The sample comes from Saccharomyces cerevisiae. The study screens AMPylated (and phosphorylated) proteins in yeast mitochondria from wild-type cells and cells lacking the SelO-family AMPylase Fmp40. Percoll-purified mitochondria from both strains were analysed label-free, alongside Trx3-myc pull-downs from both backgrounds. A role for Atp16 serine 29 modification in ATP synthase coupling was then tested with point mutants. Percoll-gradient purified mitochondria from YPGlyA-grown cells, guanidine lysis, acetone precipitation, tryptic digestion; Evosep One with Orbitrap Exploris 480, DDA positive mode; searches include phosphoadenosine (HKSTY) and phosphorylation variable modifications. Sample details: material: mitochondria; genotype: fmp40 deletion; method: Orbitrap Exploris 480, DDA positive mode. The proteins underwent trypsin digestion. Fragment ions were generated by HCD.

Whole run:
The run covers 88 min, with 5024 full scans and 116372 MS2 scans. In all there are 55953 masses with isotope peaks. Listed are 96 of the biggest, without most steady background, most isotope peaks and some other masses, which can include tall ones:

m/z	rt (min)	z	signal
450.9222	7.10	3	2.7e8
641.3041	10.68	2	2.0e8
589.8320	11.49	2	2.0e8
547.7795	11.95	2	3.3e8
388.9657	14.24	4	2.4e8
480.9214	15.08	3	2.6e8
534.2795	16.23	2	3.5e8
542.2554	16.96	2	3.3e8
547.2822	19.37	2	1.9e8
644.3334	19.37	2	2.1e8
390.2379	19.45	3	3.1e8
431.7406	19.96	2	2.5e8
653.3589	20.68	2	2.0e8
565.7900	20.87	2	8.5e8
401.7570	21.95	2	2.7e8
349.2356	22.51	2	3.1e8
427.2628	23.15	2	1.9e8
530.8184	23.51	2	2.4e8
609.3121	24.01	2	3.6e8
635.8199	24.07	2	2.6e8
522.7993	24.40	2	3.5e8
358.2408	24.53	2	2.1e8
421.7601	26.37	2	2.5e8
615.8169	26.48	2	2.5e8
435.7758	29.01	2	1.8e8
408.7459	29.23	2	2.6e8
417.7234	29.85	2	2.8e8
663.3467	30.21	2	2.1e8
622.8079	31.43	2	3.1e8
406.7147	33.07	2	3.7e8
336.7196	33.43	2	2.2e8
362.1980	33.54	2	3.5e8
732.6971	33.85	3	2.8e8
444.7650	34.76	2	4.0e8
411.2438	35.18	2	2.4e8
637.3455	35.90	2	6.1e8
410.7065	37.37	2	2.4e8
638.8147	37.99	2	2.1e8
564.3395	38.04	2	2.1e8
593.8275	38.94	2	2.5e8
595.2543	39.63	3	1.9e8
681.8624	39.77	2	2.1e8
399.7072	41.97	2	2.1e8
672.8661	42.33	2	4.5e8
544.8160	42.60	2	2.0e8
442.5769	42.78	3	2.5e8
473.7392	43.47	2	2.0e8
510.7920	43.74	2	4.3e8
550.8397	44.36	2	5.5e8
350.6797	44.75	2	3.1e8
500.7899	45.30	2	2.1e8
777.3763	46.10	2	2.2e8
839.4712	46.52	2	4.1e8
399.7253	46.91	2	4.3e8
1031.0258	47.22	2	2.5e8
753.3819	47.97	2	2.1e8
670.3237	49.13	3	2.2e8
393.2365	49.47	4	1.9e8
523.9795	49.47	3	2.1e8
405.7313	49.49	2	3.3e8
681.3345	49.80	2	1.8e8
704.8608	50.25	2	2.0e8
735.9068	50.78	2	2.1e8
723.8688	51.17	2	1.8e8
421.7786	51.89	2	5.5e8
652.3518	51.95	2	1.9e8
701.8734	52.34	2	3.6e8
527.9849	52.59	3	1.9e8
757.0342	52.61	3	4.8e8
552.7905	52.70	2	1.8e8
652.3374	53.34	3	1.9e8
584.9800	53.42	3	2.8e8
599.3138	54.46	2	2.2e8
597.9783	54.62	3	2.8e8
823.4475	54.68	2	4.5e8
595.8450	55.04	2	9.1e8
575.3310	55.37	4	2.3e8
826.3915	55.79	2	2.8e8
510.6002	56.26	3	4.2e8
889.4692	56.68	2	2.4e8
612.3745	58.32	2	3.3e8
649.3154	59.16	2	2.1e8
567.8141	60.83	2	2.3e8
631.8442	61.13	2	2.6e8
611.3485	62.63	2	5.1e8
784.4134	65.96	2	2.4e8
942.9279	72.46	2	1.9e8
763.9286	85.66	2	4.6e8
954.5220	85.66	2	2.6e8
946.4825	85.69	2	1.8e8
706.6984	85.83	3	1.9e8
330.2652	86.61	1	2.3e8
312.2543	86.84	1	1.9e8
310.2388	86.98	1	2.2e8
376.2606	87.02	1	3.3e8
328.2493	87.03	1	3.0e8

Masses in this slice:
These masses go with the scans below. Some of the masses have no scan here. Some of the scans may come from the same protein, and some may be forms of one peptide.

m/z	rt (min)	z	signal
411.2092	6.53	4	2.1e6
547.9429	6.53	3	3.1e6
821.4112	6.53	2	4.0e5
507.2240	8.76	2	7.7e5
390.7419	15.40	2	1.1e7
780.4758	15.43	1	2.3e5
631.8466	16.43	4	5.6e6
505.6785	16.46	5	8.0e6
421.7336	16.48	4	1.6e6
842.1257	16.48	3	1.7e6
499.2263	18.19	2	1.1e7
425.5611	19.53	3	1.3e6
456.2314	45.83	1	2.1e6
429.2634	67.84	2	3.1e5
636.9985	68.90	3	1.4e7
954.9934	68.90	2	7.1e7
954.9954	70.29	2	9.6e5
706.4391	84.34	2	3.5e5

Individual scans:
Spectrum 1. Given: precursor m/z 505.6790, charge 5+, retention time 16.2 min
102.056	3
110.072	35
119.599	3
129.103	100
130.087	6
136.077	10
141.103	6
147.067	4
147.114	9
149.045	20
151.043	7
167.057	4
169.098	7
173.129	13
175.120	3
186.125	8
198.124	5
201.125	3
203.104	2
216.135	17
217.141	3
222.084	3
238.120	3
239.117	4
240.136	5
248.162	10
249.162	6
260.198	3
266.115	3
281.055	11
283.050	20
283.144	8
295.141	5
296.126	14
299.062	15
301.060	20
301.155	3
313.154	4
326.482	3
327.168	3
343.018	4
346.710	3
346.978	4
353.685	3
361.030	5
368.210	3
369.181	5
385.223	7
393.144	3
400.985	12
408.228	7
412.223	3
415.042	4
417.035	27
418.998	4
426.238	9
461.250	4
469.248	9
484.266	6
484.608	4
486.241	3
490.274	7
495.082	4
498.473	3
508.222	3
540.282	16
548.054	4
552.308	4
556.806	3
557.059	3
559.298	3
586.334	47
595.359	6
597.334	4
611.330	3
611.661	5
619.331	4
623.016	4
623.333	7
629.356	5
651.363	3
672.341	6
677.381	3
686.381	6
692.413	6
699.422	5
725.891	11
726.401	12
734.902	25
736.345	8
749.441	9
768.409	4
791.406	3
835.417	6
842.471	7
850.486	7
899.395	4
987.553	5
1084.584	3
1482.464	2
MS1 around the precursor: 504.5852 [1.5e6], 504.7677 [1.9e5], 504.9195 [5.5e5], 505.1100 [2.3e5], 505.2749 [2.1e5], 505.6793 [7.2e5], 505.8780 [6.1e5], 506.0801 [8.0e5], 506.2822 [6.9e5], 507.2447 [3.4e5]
Possible sequences:
1. DGKPAATTVSKPAEALHTGPPIHTK (prob. 99%)
Annotation: 102.056 imm(E); 110.072 imm(H); 129.103 y1-18; 130.087 y1-17; 147.114 y1; 240.136 int PAA; 248.162 y2; 283.144 b3-18; 301.155 b3; 346.710 y6^2; 369.181 int PAEA; 385.223 y3; 412.223 b9-18^2; 426.238 int KPAE; 469.248 b5; 490.274 y14^3; 540.282 b6; 586.334 y11^2; 595.359 y5; 611.661 b19^3; 677.381 y13-18^2; 686.381 y13^2; 692.413 y6; 725.891 y14-18^2; 726.401 y14-17^2; 734.902 y14^2; 749.441 y7; 842.471 y16^2; 850.486 y8; 987.553 y9

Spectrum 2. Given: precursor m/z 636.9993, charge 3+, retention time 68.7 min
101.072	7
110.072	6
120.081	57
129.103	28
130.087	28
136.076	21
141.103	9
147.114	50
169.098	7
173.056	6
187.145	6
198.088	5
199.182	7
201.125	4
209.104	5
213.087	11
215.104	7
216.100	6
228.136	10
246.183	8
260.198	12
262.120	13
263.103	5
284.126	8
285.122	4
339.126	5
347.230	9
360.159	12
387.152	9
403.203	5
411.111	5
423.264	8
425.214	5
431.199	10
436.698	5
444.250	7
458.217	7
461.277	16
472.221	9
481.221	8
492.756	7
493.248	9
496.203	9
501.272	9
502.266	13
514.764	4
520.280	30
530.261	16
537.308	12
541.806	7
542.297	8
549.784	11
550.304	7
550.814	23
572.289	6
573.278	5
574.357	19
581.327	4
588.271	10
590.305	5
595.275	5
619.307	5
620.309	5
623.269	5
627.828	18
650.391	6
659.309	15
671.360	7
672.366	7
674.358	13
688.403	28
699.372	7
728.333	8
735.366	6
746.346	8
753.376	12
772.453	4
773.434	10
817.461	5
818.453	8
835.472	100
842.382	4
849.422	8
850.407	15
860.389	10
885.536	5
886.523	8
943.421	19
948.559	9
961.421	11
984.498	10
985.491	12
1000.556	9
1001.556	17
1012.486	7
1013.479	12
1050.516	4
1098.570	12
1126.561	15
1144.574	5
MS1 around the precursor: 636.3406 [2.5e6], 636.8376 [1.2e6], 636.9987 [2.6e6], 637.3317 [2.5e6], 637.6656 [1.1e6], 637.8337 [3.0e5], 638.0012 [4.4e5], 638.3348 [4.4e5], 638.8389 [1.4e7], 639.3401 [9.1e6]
Possible sequences:
1. APDFVESNTIFNLNTVK (prob. 99%)
Annotation: 120.081 imm(F); 129.103 y1-18; 130.087 y1-17; 141.103 a2; 147.114 y1; 169.098 b2; 198.088 int NT-18; 201.125 int TV; 213.087 int PD; 216.100 int NT; 228.136 int NL; 246.183 y2; 262.120 int FN; 263.103 int DF; 284.126 b3; 347.230 y3; 360.159 int PDF; 403.203 a4; 431.199 b4; 444.250 y4-17; 461.277 y4; 502.266 a5; 530.261 b5; 574.357 y5; 588.271 int PDFVE; 659.309 b6; 688.403 y6; 728.333 b7-18; 746.346 b7; 817.461 y7-18; 818.453 y7-17; 835.472 y7; 842.382 b8-18; 860.389 b8; 943.421 b9-18; 948.559 y8; 961.421 b9

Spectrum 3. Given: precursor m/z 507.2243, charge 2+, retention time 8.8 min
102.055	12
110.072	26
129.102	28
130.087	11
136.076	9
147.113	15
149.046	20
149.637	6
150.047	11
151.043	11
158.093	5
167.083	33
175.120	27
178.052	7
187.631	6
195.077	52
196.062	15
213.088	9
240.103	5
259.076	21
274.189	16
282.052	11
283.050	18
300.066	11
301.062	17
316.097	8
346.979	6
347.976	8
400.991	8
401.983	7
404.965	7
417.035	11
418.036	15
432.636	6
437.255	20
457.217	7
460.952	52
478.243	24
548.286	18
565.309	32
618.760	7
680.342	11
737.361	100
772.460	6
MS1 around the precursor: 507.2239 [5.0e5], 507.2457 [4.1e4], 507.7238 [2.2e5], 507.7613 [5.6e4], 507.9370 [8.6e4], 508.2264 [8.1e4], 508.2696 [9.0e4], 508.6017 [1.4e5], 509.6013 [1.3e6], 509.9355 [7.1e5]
Possible sequences:
1. EM[Oxidation]GDQYVR (prob. 99%)
Annotation: 102.055 a1; 136.076 imm(Y); 158.093 y1-17; 175.120 y1; 213.088 b2-64; 259.076 b2-18; 274.189 y2; 316.097 b3-18; 437.255 y3; 548.286 y4-17; 565.309 y4; 680.342 y5; 737.361 y6

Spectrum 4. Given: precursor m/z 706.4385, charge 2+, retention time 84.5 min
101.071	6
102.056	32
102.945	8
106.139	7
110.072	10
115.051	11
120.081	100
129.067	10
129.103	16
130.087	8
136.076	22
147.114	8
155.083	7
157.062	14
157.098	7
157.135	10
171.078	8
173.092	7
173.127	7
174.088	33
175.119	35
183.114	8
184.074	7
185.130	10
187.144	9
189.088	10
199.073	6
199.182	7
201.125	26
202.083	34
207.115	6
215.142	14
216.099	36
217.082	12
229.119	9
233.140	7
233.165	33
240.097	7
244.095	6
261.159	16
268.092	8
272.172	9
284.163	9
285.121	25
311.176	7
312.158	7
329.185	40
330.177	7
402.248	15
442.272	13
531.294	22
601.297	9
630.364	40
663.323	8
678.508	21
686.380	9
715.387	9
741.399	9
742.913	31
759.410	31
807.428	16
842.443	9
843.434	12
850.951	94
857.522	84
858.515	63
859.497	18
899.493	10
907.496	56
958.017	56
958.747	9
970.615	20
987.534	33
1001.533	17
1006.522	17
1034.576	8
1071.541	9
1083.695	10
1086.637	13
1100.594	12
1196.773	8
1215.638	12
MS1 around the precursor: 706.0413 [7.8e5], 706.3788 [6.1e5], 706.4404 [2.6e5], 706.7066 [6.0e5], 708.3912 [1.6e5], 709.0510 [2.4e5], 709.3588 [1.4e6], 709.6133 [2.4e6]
Possible sequences:
1. SQLLLPPLVLYR (prob. 75%)
2. anything else (prob. 25%)
Annotation: 101.071 imm(Q); 136.076 imm(Y); 175.119 y1; 199.073 b2-17; 216.099 b2; 311.176 b3-18; 312.158 b3-17; 329.185 b3; 442.272 b4; 857.522 y7; 970.615 y8; 1083.695 y9; 1196.773 y10

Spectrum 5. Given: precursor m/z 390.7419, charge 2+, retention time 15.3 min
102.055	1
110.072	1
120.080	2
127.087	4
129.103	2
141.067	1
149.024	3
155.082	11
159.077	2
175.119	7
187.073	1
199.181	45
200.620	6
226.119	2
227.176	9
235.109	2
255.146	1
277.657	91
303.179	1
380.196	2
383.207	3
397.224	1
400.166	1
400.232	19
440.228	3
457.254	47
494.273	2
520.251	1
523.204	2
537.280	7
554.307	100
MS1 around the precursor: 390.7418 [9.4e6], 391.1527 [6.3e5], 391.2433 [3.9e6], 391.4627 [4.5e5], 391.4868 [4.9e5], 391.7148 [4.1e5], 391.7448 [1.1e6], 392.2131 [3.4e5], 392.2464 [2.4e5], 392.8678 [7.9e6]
Possible sequences:
1. LLPGPQR (prob. 99%)
Annotation: 127.087 int PG-28; 155.082 int PG; 175.119 y1; 199.181 a2; 226.119 int PQ; 227.176 b2; 277.657 y5^2; 303.179 y2; 380.196 int PGPQ; 383.207 y3-17; 400.232 y3; 440.228 y4-17; 457.254 y4; 537.280 y5-17; 554.307 y5

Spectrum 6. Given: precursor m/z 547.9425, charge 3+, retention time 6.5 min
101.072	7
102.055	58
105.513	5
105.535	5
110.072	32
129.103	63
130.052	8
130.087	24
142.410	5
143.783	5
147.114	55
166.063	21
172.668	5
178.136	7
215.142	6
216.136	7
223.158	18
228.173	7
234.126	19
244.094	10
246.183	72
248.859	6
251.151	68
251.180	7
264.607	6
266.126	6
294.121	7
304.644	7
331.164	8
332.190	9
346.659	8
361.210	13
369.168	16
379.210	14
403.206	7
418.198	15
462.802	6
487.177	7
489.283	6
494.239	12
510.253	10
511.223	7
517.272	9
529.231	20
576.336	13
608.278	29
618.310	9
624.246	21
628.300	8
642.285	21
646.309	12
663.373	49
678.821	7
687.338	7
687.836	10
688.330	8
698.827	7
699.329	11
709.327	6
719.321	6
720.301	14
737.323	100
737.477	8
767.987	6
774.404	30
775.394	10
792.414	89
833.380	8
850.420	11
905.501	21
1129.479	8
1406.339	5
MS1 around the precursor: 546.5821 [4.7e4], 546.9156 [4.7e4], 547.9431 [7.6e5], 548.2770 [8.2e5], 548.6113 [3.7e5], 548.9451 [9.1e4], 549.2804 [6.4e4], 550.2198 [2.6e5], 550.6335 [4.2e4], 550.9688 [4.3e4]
Possible sequences:
1. LHQDNEIESSKDVK (prob. 99%)
Annotation: 101.072 imm(Q); 102.055 imm(E); 110.072 imm(H); 129.103 y1-18; 130.087 y1-17; 147.114 y1; 216.136 int SK; 223.158 a2; 228.173 y2-18; 244.094 int QD; 246.183 y2; 251.151 b2; 266.126 int HQ; 304.644 b5^2; 331.164 int SKD; 332.190 y6^2; 361.210 y3; 369.168 b6^2; 379.210 b3; 418.198 int SSKD; 494.239 b4; 576.336 y5; 608.278 b5; 663.373 y6; 687.338 y12-18^2; 687.836 y12-17^2; 698.827 b12^2; 699.329 b12^2 13C; 709.327 a6; 719.321 b6-18; 720.301 b6-17; 737.323 b6; 774.404 y7-18; 775.394 y7-17; 792.414 y7; 833.380 b7-17; 850.420 b7; 905.501 y8

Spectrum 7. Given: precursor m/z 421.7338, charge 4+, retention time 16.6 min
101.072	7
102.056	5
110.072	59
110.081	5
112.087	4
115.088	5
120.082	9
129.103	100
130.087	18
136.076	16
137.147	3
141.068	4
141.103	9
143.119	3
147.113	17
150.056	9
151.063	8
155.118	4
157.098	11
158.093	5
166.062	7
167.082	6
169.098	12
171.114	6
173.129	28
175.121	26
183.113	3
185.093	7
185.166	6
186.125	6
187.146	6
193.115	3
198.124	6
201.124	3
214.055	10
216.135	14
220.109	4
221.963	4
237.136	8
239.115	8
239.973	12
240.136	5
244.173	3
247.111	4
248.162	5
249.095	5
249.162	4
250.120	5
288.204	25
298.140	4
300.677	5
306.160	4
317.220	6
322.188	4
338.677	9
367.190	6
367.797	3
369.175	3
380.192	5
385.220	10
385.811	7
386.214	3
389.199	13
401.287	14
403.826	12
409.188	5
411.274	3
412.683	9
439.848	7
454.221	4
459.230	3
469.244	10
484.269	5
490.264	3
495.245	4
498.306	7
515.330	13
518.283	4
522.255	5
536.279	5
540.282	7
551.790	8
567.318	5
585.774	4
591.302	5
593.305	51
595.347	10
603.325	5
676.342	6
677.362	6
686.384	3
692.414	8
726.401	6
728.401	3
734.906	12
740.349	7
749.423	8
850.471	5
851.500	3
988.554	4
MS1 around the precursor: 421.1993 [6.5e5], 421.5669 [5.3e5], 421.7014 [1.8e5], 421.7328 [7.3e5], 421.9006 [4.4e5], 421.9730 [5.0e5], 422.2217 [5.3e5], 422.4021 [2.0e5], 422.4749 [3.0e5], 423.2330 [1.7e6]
Compared with scan 1, the neutral mass is about 840.45 Da lighter. Recurring here: that scan's y2, y3, y5, y6, y8, y13^2, y14^2 and y14^3.
Possible sequences:
1. SKPAEALHTGPPIHTK (prob. 90%)
Annotation: 102.056 imm(E); 110.072 imm(H); 129.103 y1-18; 130.087 y1-17; 147.113 y1; 157.098 b3^2; 193.115 y3^2; 198.124 b2-18; 216.135 b2; 248.162 y2; 298.140 int PAE; 322.188 int ALH; 385.220 y3; 490.264 y14^3; 498.306 y4; 536.279 b11-18^2; 595.347 y5; 677.362 y13-18^2; 686.384 y13^2; 692.414 y6; 734.906 y14^2; 749.423 y7; 850.471 y8

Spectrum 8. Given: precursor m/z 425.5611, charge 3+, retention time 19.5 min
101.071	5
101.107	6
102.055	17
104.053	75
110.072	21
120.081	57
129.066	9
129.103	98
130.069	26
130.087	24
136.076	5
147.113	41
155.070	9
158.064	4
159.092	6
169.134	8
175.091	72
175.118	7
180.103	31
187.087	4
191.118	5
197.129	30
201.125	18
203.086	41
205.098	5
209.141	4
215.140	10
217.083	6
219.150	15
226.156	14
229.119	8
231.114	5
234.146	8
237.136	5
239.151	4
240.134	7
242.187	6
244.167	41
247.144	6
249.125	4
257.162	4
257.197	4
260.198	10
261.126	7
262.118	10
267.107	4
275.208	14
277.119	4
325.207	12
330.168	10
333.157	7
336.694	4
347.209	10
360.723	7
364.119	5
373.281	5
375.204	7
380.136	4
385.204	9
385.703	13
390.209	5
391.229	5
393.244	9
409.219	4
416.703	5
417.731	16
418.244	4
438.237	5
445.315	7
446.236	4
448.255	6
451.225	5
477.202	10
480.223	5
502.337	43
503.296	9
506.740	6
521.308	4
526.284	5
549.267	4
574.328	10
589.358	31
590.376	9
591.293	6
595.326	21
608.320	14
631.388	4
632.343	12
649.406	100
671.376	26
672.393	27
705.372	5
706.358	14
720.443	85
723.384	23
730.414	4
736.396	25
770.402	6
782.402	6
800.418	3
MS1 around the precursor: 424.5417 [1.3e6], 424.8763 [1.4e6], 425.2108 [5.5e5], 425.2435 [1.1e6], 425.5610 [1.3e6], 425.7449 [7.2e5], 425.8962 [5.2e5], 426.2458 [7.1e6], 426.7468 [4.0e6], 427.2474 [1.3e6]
Possible sequences:
1. VEFVEPPKDSK (prob. 99%)
Annotation: 101.107 imm(K); 102.055 imm(E); 120.081 imm(F); 129.103 y1-18; 130.087 y1-17; 147.113 y1; 175.091 y3^2; 201.125 a2; 229.119 b2; 234.146 y2; 574.328 y5; 671.376 y6; 782.402 y7-18; 800.418 y7
Looks chimeric with: MAFGGLKK (2+), giving 203.086 b2; 275.208 y2; 445.315 y4; 502.337 y5; 649.406 y6; 720.443 y7

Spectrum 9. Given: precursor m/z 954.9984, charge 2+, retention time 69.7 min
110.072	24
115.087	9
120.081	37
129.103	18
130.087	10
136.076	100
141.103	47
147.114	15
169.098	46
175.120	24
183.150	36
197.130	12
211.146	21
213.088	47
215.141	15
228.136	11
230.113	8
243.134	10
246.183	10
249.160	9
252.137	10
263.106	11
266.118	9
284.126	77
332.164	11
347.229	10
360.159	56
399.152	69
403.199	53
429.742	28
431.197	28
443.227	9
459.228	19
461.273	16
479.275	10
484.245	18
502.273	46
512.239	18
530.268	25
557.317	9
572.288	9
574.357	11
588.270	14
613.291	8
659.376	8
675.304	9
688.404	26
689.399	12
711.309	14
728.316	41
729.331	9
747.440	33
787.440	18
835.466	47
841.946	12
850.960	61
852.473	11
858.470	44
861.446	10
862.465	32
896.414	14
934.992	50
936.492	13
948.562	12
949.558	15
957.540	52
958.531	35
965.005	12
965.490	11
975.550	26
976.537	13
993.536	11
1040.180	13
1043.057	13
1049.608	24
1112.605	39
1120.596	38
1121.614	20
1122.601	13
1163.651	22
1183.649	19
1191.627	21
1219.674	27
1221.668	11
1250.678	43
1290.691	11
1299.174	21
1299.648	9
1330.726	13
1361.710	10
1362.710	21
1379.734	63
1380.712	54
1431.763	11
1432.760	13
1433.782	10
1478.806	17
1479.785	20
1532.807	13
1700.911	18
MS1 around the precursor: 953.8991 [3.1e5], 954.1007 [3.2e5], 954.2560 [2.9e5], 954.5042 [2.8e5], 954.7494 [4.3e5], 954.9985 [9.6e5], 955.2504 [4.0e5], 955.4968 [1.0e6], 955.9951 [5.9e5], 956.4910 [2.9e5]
Same neutral mass as scan 2, at another charge. Shared peaks include scan 2's y1, y2, y3, y4, y5, y6, y7 and y8.
Possible sequences:
1. APDFVESNTIFNLNTVK (prob. 90%)
Annotation: 120.081 imm(F); 129.103 y1-18; 130.087 y1-17; 141.103 a2; 147.114 y1; 169.098 b2; 246.183 y2; 266.118 b3-18; 284.126 b3; 347.229 y3; 360.159 int PDF; 403.199 a4; 431.197 b4; 443.227 int NLNT; 459.228 int PDFV; 461.273 y4; 502.273 a5; 530.268 b5; 574.357 y5; 588.270 int PDFVE; 675.304 int PDFVES; 688.404 y6; 728.316 b7-18; 835.466 y7; 948.562 y8; 949.558 y8 13C; 1049.608 y9; 1163.651 y10; 1250.678 y11; 1361.710 y12-18; 1362.710 y12-17; 1379.734 y12; 1478.806 y13

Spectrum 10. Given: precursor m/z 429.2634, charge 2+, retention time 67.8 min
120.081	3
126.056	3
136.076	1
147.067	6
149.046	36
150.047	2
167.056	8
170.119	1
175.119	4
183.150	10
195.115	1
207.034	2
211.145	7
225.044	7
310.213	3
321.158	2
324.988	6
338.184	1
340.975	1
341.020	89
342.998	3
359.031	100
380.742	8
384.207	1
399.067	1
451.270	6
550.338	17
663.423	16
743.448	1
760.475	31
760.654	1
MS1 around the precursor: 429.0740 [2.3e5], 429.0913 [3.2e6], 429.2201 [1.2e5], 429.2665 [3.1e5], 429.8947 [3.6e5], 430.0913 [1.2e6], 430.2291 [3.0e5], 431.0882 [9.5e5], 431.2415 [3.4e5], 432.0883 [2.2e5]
Possible sequences:
1. PPLVLYR (prob. 90%)
Annotation: 136.076 imm(Y); 175.119 y1; 195.115 b2; 310.213 int PLV; 321.158 y2-17; 338.184 y2; 380.742 y6^2; 451.270 y3; 550.338 y4; 663.423 y5; 743.448 y6-17; 760.475 y6

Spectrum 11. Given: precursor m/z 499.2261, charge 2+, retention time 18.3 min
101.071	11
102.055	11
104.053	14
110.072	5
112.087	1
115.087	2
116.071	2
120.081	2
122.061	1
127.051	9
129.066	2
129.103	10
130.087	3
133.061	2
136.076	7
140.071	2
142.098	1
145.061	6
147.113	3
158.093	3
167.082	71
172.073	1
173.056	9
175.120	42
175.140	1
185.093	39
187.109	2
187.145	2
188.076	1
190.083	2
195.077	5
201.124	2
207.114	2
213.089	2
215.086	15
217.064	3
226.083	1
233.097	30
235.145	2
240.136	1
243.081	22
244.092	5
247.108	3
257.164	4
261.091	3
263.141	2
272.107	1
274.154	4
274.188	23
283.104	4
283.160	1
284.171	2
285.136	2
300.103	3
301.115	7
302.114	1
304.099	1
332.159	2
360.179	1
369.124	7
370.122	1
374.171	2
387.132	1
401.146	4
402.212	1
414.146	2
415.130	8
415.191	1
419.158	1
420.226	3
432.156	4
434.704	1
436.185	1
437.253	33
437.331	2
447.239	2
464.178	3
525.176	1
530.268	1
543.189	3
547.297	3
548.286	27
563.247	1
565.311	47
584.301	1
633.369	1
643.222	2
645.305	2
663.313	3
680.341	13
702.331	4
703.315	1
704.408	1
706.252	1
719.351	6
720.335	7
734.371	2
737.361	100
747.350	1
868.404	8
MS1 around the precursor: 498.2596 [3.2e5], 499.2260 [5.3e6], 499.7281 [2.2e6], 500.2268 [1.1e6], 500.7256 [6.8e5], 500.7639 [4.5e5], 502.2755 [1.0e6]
Compared with scan 3, this peptide measures about 16.00 Da lighter. Recurring here: scan 3's y1, y2, y3, y4, y5 and y6.
Possible sequences:
1. EMGDQYVR (prob. 99%)
Annotation: 101.071 imm(Q); 102.055 a1; 104.053 imm(M); 112.087 imm(R-17); 136.076 imm(Y); 145.061 int GD-28; 158.093 y1-17; 173.056 int GD; 175.120 y1; 233.097 a2; 235.145 int YV-28; 243.081 b2-18; 244.092 int DQ; 257.164 y2-17; 261.091 b2; 263.141 int YV; 274.188 y2; 283.160 y4^2; 300.103 b3-18; 301.115 int GDQ; 304.099 int MGD; 332.159 y5-17^2; 360.179 y6-18^2; 415.130 b4-18; 420.226 y3-17; 432.156 int MGDQ; 434.704 y7^2; 437.253 y3; 464.178 int GDQY; 543.189 b5-18; 547.297 y4-18; 548.286 y4-17; 565.311 y4; 663.313 y5-17; 680.341 y5; 706.252 b6-18; 719.351 y6-18; 720.335 y6-17; 737.361 y6; 868.404 y7

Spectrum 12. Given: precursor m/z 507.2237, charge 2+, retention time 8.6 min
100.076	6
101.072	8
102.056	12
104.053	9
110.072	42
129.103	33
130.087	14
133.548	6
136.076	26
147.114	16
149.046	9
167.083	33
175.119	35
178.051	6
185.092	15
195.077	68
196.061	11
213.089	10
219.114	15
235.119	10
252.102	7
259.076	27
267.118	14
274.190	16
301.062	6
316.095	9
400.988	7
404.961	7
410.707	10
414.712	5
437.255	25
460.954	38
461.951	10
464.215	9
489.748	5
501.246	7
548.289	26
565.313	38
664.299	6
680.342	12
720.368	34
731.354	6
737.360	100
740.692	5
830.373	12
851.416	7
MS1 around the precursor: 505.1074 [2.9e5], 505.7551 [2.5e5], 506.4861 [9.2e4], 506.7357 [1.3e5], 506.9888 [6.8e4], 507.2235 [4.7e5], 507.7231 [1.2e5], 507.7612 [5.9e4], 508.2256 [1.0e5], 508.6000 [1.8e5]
Same precursor as scan 3 and at about the same time. Shared peaks include scan 3's y1, y2, y3, y4, y5 and y6.
Possible sequences:
1. EM[Oxidation]GDQYVR (prob. 99%)
Annotation: 101.072 imm(Q); 102.056 a1; 104.053 imm(M); 136.076 imm(Y); 175.119 y1; 213.089 b2-64; 259.076 b2-18; 274.190 y2; 316.095 b3-18; 437.255 y3; 548.289 y4-17; 565.313 y4; 680.342 y5; 737.360 y6

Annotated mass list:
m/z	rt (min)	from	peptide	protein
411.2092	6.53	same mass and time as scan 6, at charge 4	LHQDNEIESSKDVK	SDH7
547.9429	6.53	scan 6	LHQDNEIESSKDVK	SDH7
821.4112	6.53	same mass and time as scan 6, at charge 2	LHQDNEIESSKDVK	SDH7
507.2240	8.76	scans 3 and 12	EM[Oxidation]GDQYVR	SDH7
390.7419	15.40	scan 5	LLPGPQR	SDH7
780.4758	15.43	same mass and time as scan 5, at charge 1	LLPGPQR	SDH7
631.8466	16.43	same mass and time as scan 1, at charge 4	DGKPAATTVSKPAEALHTGPPIHTK	ATG33
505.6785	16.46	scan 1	DGKPAATTVSKPAEALHTGPPIHTK	ATG33
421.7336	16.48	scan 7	SKPAEALHTGPPIHTK	ATG33
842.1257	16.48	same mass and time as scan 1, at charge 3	DGKPAATTVSKPAEALHTGPPIHTK	ATG33
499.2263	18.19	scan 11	EMGDQYVR	SDH7
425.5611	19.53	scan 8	VEFVEPPKDSK	ARC1
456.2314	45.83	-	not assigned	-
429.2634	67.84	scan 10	PPLVLYR	SDH7
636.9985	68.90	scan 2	APDFVESNTIFNLNTVK	COX1
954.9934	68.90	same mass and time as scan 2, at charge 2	APDFVESNTIFNLNTVK	COX1
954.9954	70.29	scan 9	APDFVESNTIFNLNTVK	COX1
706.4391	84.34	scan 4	SQLLLPPLVLYR (uncertain)	SDH7, if the peptide is right

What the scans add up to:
- Scans 1 and 7: 2 peptides of Autophagy-related protein 33 (ATG33, Q06485). These scans cover residues 146-170 of its 197 residues.
- Scans 3, 5, 6, 10, 11 and 12: 4 peptides of Succinate dehydrogenase assembly factor 3, mitochondrial (SDH7, Q04401). These scans cover residues 22-28, 36-50 and 115-128 of its 133 residues. Scan 4 may belong here too.